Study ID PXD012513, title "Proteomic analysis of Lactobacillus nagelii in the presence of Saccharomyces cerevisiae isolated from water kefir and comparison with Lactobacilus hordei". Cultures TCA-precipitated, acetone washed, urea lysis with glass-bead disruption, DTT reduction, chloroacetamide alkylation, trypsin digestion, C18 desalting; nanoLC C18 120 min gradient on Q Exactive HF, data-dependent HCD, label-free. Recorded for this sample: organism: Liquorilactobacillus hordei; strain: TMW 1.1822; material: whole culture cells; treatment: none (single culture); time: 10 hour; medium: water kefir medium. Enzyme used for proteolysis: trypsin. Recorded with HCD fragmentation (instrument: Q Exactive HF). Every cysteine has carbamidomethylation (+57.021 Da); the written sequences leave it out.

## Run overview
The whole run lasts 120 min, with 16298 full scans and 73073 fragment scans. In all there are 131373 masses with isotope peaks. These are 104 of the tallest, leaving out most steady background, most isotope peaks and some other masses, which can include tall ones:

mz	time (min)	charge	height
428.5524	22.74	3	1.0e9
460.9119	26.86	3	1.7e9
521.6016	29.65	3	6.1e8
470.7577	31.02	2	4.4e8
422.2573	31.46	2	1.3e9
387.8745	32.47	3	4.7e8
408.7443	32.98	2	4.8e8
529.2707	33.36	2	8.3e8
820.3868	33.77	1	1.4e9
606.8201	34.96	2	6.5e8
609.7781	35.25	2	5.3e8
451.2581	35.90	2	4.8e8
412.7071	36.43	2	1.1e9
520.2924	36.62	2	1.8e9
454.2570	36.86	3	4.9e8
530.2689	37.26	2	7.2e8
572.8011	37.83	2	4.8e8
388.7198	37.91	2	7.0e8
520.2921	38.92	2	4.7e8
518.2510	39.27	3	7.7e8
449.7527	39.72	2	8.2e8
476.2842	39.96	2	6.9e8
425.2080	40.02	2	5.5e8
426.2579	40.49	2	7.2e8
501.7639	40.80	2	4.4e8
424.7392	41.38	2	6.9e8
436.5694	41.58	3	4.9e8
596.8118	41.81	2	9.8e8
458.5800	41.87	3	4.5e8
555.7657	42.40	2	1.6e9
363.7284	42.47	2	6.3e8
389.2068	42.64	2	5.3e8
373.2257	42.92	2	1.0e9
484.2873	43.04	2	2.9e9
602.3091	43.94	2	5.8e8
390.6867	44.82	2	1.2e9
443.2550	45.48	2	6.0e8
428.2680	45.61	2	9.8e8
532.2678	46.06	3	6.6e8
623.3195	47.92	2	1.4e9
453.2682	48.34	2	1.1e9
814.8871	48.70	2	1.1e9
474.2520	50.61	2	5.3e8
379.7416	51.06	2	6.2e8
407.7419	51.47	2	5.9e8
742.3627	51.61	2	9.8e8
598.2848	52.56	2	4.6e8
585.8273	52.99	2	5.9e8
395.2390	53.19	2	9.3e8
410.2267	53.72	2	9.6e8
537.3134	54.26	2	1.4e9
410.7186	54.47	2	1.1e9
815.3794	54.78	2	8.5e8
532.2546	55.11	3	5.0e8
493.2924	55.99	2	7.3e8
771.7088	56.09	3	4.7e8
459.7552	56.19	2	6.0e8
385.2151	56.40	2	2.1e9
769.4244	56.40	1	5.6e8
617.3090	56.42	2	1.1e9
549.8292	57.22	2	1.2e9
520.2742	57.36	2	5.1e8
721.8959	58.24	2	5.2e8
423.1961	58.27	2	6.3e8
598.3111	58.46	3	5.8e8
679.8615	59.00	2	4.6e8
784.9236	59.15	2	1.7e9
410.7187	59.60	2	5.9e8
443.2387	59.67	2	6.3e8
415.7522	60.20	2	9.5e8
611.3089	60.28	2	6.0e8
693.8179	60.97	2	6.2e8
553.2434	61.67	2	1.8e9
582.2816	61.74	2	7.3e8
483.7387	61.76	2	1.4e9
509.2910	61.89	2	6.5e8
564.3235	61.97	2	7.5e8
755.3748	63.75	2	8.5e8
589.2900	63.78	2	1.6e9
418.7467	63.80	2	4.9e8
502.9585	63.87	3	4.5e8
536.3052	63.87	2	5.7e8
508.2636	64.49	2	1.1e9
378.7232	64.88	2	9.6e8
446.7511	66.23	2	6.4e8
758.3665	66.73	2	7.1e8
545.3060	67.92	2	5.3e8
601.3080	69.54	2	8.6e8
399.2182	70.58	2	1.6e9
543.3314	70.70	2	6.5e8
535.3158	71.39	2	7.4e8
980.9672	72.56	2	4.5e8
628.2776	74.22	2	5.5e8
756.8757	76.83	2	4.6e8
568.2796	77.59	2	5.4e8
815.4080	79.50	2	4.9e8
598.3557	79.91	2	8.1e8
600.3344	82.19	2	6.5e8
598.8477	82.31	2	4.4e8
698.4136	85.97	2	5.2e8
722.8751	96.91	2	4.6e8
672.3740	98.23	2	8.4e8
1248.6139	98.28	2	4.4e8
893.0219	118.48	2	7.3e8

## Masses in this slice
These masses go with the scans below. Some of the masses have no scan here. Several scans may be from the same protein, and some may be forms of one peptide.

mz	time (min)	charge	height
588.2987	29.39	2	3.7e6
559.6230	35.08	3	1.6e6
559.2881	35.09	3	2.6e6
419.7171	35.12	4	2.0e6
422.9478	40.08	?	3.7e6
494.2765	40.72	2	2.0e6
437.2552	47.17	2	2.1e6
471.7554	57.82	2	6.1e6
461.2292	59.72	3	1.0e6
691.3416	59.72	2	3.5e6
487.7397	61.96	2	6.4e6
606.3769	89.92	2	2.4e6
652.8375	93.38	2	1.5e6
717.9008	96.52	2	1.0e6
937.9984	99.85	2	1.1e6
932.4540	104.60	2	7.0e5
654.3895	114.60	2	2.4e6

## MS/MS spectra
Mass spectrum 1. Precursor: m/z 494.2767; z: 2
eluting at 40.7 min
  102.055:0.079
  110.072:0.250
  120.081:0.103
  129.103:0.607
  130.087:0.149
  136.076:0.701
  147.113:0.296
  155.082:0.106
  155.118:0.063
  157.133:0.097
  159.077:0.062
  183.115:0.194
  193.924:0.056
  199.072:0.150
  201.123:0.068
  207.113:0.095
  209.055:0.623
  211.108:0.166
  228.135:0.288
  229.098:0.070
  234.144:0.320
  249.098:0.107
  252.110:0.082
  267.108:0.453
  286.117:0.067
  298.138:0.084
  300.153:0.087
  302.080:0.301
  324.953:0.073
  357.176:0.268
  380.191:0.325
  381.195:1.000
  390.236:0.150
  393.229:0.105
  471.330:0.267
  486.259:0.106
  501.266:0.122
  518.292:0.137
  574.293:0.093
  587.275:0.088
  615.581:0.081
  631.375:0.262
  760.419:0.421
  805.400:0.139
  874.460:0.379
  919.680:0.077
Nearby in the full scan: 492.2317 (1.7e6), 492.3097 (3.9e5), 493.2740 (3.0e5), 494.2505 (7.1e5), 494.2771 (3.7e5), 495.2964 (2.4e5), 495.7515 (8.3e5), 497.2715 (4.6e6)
Fragment annotation: 102.055 (Imm-E), 129.103 (y1-H2O), 130.087 (y1-NH3), 147.113 (y1), 211.108 (b2-NH3), 228.135 (b2), 234.144 (y2), 357.176 (b3), 390.236 (y4), 501.266 (y5-NH3), 518.292 (y5), 631.375 (y6), 760.419 (y7), 874.460 (y8)
Top candidate: LNELQGVSK
Confidence: near certain, 99%
From: RNA-binding protein (BSQ49_07450, A0A3Q8CT25, Liquorilactobacillus hordei)

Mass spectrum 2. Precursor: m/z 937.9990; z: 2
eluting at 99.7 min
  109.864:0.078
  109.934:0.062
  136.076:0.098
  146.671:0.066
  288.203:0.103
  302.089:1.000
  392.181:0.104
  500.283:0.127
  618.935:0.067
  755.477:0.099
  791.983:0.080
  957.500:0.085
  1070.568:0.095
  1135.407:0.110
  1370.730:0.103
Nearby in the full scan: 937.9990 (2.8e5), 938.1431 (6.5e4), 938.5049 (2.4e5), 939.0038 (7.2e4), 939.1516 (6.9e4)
Fragment annotation: 136.076 (Imm-Y), 288.203 (y2), 392.181 (b3), 500.283 (y4), 957.500 (y8), 1370.730 (y12)
Top candidate: EVYIAQTLLNTEPDLR
Confidence: very likely, 90%
From: RNA-binding protein (BSQ49_07450, A0A3Q8CT25, Liquorilactobacillus hordei)

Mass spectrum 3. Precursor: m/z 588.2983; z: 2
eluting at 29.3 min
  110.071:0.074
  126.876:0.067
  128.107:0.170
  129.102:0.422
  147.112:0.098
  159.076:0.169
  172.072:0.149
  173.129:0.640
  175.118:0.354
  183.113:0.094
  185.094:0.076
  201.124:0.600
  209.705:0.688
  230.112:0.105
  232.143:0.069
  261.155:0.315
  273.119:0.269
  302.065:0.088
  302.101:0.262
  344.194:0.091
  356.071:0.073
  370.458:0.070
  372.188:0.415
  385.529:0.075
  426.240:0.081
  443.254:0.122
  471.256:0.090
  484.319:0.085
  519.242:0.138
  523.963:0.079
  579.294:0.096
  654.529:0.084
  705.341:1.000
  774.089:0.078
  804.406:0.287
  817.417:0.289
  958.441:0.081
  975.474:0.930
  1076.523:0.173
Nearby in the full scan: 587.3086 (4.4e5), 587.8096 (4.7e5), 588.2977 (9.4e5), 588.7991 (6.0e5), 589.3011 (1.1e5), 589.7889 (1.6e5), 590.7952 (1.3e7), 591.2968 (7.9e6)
Fragment annotation: 129.102 (y1-H2O), 147.112 (y1), 159.076 (internal TG), 172.072 (internal GN), 173.129 (a2), 183.113 (b2-H2O), 201.124 (b2), 261.155 (y2), 273.119 (internal TGN), 344.194 (a4), 372.188 (b4), 471.256 (b5), 519.242 (y4), 579.294 (p-H2O(2+)), 705.341 (y6), 804.406 (y7), 958.441 (y9-NH3), 975.474 (y9), 1076.523 (y10)
Top candidate: VTGNVSVEENK
Confidence: near certain, 99%
From: Aminoglycoside phosphotransferase domain-containing protein (BSQ49_06875, A0A3S6QPF9, Liquorilactobacillus hordei)

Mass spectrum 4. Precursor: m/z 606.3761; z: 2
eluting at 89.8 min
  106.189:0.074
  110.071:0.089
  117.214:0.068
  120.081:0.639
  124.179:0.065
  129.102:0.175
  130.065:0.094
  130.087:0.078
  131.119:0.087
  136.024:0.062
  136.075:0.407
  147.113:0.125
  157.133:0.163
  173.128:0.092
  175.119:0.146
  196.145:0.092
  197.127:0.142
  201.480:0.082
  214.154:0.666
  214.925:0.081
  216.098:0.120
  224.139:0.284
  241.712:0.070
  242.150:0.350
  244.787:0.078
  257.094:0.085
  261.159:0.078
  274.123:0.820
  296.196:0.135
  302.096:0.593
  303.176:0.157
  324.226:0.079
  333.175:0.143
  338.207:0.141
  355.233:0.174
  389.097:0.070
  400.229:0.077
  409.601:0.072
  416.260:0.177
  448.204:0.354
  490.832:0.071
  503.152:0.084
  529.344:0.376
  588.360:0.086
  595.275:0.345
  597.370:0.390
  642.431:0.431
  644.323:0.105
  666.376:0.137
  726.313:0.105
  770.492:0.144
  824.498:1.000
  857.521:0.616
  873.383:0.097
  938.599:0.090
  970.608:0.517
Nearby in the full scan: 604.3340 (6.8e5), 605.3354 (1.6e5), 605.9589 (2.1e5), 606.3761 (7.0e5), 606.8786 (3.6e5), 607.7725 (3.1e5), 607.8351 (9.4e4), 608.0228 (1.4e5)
Fragment annotation: 175.119 (y1), 214.154 (a2), 224.139 (b2-H2O), 242.150 (b2), 303.176 (y2), 338.207 (b3-NH3), 355.233 (b3), 416.260 (y3), 529.344 (y4), 597.370 (p-H2O(2+)), 642.431 (y5), 666.376 (b6-NH3), 770.492 (y6), 857.521 (y7), 970.608 (y8)
Top candidate: QLLSQILIQR
Confidence: near certain, 99%
From: Aminoglycoside phosphotransferase domain-containing protein (BSQ49_06875, A0A3S6QPF9, Liquorilactobacillus hordei)

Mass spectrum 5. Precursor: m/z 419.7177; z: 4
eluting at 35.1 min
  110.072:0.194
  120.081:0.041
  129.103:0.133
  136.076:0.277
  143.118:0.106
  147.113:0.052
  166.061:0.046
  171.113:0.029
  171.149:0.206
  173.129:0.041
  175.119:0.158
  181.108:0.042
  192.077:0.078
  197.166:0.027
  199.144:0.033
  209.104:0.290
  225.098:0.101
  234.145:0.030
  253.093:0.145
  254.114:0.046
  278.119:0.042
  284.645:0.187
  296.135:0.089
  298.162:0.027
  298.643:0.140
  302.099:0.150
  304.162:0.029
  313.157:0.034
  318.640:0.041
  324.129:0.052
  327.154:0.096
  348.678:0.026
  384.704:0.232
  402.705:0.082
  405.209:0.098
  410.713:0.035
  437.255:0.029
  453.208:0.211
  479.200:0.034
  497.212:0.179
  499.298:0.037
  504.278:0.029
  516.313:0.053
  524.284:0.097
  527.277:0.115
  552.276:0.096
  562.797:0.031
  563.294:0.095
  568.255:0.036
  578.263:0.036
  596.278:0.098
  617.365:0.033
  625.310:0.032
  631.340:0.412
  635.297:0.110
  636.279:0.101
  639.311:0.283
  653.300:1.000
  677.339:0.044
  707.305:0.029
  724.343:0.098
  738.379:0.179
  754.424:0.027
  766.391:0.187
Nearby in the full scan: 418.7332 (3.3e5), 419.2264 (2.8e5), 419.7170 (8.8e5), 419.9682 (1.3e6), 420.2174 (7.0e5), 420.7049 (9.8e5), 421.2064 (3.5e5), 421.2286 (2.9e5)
Fragment annotation: 110.072 (Imm-H), 129.103 (y1-H2O), 147.113 (y1), 173.129 (a2), 234.145 (y2), 405.209 (y4), 453.208 (b4), 504.278 (y5), 524.284 (a5), 527.277 (y10(2+)), 552.276 (b5), 562.797 (y11(2+)), 617.365 (y6), 738.379 (y14(2+)), 754.424 (y7)
Top candidate: SIHDVAGNQHLVGNSK
Confidence: near certain, 99%
From: Aminoglycoside phosphotransferase domain-containing protein (BSQ49_06875, A0A3S6QPF9, Liquorilactobacillus hordei)

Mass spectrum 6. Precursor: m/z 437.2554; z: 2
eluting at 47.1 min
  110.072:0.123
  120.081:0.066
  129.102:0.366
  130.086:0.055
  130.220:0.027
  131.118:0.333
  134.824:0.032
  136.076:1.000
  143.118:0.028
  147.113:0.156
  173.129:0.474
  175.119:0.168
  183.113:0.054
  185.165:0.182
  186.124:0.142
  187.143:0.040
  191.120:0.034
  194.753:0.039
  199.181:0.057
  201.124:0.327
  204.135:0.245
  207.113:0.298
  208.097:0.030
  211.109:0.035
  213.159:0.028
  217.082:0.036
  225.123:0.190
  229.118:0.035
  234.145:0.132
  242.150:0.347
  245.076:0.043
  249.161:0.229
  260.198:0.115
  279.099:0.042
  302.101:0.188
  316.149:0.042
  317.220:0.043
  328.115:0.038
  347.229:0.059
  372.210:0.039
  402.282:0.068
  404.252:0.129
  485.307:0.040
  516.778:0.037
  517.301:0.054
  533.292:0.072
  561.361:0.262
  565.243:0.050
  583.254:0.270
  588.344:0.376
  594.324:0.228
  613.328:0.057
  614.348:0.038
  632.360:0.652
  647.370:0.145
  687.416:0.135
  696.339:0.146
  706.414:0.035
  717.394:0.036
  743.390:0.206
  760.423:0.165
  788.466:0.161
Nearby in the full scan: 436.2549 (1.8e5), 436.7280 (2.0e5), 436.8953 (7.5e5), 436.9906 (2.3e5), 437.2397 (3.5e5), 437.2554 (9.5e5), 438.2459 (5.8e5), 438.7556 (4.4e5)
Fragment annotation: 129.102 (y1-H2O), 130.086 (y1-NH3), 147.113 (y1), 186.124 (y2-H2O), 204.135 (y2), 225.123 (b2-NH3), 242.150 (b2), 316.149 (internal VES), 317.220 (y3), 404.252 (y4), 533.292 (y5), 614.348 (y6-H2O), 632.360 (y6), 743.390 (y7-NH3), 760.423 (y7)
Top candidate: LQVESIGK
Confidence: near certain, 99%
From: RNA-binding protein (BSQ49_07450, A0A3Q8CT25, Liquorilactobacillus hordei)

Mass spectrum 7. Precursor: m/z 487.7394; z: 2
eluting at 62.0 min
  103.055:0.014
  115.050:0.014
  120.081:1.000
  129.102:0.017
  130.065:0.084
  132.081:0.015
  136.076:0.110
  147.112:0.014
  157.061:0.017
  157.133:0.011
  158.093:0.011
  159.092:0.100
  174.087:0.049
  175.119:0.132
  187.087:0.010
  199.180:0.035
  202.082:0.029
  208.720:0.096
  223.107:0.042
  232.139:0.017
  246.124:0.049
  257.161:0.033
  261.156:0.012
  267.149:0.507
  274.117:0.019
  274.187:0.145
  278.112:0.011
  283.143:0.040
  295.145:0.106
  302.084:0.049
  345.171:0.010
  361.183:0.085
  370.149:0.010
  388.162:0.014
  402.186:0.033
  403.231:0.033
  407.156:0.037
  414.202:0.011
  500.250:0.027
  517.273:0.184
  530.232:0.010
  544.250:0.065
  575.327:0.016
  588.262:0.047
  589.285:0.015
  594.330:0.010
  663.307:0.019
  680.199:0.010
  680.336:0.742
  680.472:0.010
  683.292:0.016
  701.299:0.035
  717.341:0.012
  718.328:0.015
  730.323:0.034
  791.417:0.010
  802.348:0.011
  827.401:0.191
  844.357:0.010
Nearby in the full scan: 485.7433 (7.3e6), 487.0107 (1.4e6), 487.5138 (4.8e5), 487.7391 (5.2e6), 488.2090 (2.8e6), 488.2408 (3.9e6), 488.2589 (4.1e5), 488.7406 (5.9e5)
Fragment annotation: 120.081 (Imm-F), 136.076 (Imm-Y), 158.093 (y1-NH3), 175.119 (y1), 257.161 (y2-NH3), 267.149 (a2), 274.187 (y2), 278.112 (internal YN), 295.145 (b2), 403.231 (y3), 407.156 (internal YNE), 414.202 (y6(2+)), 500.250 (y4-NH3), 517.273 (y4), 663.307 (y5-NH3), 680.336 (y5), 683.292 (b5-H2O), 701.299 (b5), 827.401 (y6)
Top candidate: FFYNEVR
Confidence: near certain, 99%
From: Aminoglycoside phosphotransferase domain-containing protein (BSQ49_06875, A0A3S6QPF9, Liquorilactobacillus hordei)

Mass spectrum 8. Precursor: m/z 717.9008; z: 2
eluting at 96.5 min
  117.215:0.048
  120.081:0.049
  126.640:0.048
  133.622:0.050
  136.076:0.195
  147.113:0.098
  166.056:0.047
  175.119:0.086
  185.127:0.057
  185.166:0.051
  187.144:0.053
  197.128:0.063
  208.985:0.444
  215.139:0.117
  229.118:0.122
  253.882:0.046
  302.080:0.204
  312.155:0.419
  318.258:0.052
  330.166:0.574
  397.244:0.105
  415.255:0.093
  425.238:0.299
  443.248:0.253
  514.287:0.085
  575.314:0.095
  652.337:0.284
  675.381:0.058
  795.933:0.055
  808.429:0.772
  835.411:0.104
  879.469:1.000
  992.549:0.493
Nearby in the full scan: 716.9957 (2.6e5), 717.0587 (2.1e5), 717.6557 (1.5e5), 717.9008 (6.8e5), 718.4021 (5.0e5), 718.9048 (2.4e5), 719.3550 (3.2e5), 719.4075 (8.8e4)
Fragment annotation: 136.076 (Imm-Y), 175.119 (y1), 185.127 (internal IA), 187.144 (internal TL-CO), 197.128 (internal TL-H2O), 215.139 (internal TL), 229.118 (b2), 312.155 (b3-H2O), 330.166 (b3), 415.255 (a4), 425.238 (b4-H2O), 443.248 (b4), 652.337 (y5), 808.429 (y7), 879.469 (y8), 992.549 (y9)
Top candidate: LDTLIAGVYNLSR
Confidence: near certain, 99%
From: RNA-binding protein (BSQ49_07450, A0A3Q8CT25, Liquorilactobacillus hordei)

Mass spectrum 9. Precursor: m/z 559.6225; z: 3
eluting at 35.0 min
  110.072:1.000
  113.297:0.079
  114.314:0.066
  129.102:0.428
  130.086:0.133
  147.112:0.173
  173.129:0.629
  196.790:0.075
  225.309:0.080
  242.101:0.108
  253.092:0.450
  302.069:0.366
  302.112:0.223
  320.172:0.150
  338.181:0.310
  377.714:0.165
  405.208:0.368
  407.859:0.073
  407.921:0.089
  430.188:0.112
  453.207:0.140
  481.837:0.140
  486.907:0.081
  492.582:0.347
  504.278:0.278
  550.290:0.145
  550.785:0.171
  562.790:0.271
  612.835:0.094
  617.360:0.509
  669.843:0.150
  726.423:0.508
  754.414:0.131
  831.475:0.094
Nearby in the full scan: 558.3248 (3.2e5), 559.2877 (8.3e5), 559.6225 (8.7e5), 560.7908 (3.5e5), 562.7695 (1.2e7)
Fragment annotation: 110.072 (Imm-H), 129.102 (y1-H2O), 130.086 (y1-NH3), 147.112 (y1), 173.129 (a2), 253.092 (internal HD), 320.172 (b3-H2O), 338.181 (b3), 377.714 (y7(2+)), 405.208 (y4), 453.207 (b4), 492.582 (y14(3+)), 504.278 (y5), 562.790 (y11(2+)), 617.360 (y6), 669.843 (y13(2+)), 754.414 (y7)
Top candidate: SIHDVAGNQHLVGNSK with an M+1 precursor
Confidence: near certain, 99%
From: Aminoglycoside phosphotransferase domain-containing protein (BSQ49_06875, A0A3S6QPF9, Liquorilactobacillus hordei)

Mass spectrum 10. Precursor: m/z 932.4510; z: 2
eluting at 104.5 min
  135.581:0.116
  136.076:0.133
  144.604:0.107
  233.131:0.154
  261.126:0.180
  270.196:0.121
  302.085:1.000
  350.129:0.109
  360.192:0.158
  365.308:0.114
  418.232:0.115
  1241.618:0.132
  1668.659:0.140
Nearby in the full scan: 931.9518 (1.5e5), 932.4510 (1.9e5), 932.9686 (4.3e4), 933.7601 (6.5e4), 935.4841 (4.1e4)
Fragment annotation: 136.076 (Imm-Y), 233.131 (a2), 261.126 (b2), 360.192 (b3), 1241.618 (y10)
Top candidate: M[Oxidation]LVDFLNDYYQANLK with an M+1 precursor
Confidence: toss-up, 60%
From: Aminoglycoside phosphotransferase domain-containing protein (BSQ49_06875, A0A3S6QPF9, Liquorilactobacillus hordei), if the peptide is right

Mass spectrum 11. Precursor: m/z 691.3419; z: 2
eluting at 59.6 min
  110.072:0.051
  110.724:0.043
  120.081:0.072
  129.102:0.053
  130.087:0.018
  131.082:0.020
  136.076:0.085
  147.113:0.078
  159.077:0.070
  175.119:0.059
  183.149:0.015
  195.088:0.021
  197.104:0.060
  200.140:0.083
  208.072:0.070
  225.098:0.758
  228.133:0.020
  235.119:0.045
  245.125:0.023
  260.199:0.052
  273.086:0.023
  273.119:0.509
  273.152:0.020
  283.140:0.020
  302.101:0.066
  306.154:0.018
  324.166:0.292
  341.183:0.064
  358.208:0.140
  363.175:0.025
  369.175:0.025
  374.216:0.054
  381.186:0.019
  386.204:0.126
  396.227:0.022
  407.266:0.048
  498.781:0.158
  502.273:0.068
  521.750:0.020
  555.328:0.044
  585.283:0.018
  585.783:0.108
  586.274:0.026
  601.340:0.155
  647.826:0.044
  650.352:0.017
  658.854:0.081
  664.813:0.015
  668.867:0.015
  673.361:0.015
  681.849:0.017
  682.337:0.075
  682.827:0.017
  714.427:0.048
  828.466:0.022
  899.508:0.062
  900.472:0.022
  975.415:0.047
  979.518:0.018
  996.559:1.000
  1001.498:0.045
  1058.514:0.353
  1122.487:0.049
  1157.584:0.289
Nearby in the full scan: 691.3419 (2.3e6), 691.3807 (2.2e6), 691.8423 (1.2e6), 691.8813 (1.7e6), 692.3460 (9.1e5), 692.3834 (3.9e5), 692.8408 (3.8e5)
Fragment annotation: 110.072 (Imm-H), 120.081 (Imm-F), 129.102 (y1-H2O), 130.087 (y1-NH3), 136.076 (Imm-Y), 147.113 (y1), 197.104 (a2), 225.098 (b2), 260.199 (y2), 306.154 (b3-H2O), 324.166 (b3), 363.175 (b4-H2O), 381.186 (b4), 407.266 (y3), 647.826 (y11(2+)), 650.352 (y5), 682.337 (p-H2O(2+)), 682.827 (p-NH3(2+)), 975.415 (b9), 1001.498 (y8), 1058.514 (y9), 1122.487 (b10), 1157.584 (y10)
Top candidate: SHVGTSYQDFIK
Confidence: near certain, 99%
From: Aminoglycoside phosphotransferase domain-containing protein (BSQ49_06875, A0A3S6QPF9, Liquorilactobacillus hordei)
Probably co-isolated: SANLPANIVQAQR, 2+, precursor 691.38. Ions: 159.077 (b2), 175.119 (y1), 273.119 (b3), 374.216 (y3), 386.204 (b4), 502.273 (y4), 601.340 (y5), 714.427 (y6), 828.466 (y7), 899.508 (y8), 996.559 (y9)

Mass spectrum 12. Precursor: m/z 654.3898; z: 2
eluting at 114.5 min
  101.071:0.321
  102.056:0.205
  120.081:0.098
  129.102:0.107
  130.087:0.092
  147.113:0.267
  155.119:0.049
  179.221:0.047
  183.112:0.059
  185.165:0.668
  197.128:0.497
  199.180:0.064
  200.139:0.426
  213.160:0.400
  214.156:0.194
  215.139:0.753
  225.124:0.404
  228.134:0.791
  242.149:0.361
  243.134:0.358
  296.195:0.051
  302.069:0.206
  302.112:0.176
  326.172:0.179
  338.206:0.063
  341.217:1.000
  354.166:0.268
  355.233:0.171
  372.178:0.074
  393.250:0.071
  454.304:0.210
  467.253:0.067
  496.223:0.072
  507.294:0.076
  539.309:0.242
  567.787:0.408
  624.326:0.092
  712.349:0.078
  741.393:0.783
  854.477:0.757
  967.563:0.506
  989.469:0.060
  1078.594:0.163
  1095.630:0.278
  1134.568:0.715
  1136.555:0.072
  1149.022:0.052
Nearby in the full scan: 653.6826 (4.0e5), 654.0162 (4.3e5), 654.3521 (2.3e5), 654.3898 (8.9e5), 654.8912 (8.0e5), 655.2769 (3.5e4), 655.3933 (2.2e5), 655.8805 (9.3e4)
Fragment annotation: 101.071 (Imm-Q), 120.081 (Imm-F), 129.102 (y1-H2O), 130.087 (y1-NH3), 147.113 (y1), 185.165 (a2), 213.160 (b2), 214.156 (internal LQ-CO), 242.149 (internal LQ), 341.217 (b3), 355.233 (internal LQL), 393.250 (y3), 454.304 (b4), 496.223 (internal SFNF), 507.294 (y4), 539.309 (y9-H2O(2+)), 741.393 (y6), 854.477 (y7), 967.563 (y8), 1078.594 (y9-NH3), 1095.630 (y9)
Top candidate: VLQLLSFNFVK
Confidence: near certain, 99%
From: Aminoglycoside phosphotransferase domain-containing protein (BSQ49_06875, A0A3S6QPF9, Liquorilactobacillus hordei)

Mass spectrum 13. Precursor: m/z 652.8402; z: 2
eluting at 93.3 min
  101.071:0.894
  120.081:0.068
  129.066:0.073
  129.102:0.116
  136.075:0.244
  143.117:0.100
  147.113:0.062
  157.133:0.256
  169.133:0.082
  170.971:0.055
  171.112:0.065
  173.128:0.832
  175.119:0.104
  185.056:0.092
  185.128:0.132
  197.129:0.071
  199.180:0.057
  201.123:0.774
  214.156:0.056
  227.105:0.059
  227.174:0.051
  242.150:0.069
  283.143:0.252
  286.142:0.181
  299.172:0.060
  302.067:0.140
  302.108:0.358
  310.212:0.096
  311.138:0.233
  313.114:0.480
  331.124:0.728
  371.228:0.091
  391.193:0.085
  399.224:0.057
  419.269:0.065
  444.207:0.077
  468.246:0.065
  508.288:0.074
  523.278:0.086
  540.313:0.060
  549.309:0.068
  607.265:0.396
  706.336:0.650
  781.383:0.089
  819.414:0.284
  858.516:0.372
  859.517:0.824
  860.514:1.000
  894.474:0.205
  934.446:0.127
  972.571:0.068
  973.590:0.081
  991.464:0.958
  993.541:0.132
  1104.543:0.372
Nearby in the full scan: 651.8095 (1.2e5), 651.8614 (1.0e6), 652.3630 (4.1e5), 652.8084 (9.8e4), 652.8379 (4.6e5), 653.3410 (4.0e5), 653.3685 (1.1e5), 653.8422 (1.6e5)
Fragment annotation: 173.128 (a2), 175.119 (y1), 201.123 (b2), 286.142 (internal IGD), 371.228 (b4), 391.193 (y3), 399.224 (internal LIGD), 468.246 (b5-H2O), 607.265 (y5), 706.336 (y6), 819.414 (y7), 934.446 (y8), 991.464 (y9), 1104.543 (y10)
Top candidate: SLIGDIVTDSER
Confidence: near certain, 99%
From: RNA-binding protein (BSQ49_07450, A0A3Q8CT25, Liquorilactobacillus hordei)
Probably co-isolated: DSQIPVLMLSAK, 2+, precursor 651.36. Ions: 147.113 (y1), 331.124 (b3), 444.207 (b4), 549.309 (y5), 858.516 (y8)

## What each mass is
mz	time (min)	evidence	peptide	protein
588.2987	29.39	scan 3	VTGNVSVEENK	Aminoglycoside phosphotransferase domain-containing protein (A0A3S6QPF9)
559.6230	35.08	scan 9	SIHDVAGNQHLVGNSK with an M+1 precursor	Aminoglycoside phosphotransferase domain-containing protein (A0A3S6QPF9)
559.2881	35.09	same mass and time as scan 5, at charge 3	SIHDVAGNQHLVGNSK	Aminoglycoside phosphotransferase domain-containing protein (A0A3S6QPF9)
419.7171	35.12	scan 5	SIHDVAGNQHLVGNSK	Aminoglycoside phosphotransferase domain-containing protein (A0A3S6QPF9)
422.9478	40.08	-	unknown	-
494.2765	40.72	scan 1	LNELQGVSK	RNA-binding protein (A0A3Q8CT25)
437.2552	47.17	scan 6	LQVESIGK	RNA-binding protein (A0A3Q8CT25)
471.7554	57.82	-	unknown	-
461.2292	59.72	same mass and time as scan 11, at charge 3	SHVGTSYQDFIK	Aminoglycoside phosphotransferase domain-containing protein (A0A3S6QPF9)
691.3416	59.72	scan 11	SHVGTSYQDFIK	Aminoglycoside phosphotransferase domain-containing protein (A0A3S6QPF9)
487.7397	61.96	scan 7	FFYNEVR	Aminoglycoside phosphotransferase domain-containing protein (A0A3S6QPF9)
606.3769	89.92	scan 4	QLLSQILIQR	Aminoglycoside phosphotransferase domain-containing protein (A0A3S6QPF9)
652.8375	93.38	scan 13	SLIGDIVTDSER	RNA-binding protein (A0A3Q8CT25)
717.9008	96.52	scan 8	LDTLIAGVYNLSR	RNA-binding protein (A0A3Q8CT25)
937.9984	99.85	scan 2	EVYIAQTLLNTEPDLR	RNA-binding protein (A0A3Q8CT25)
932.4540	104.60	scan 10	M[Oxidation]LVDFLNDYYQANLK with an M+1 precursor (uncertain)	Aminoglycoside phosphotransferase domain-containing protein (A0A3S6QPF9), if the peptide is right
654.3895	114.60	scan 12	VLQLLSFNFVK	Aminoglycoside phosphotransferase domain-containing protein (A0A3S6QPF9)

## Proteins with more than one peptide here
- Scans 1, 2, 6, 8 and 13: 5 peptides of RNA-binding protein (BSQ49_07450, A0A3Q8CT25, Liquorilactobacillus hordei). These scans cover residues 44-59, 121-132, 147-154, 186-198 and 240-248 of its 261 residues.
- Scans 3, 4, 5, 7, 9, 11 and 12: 6 peptides of Aminoglycoside phosphotransferase domain-containing protein (BSQ49_06875, A0A3S6QPF9, Liquorilactobacillus hordei). These scans cover residues 16-31, 109-129, 145-155 and 192-210 of its 279 residues. Scan 10 may belong here too.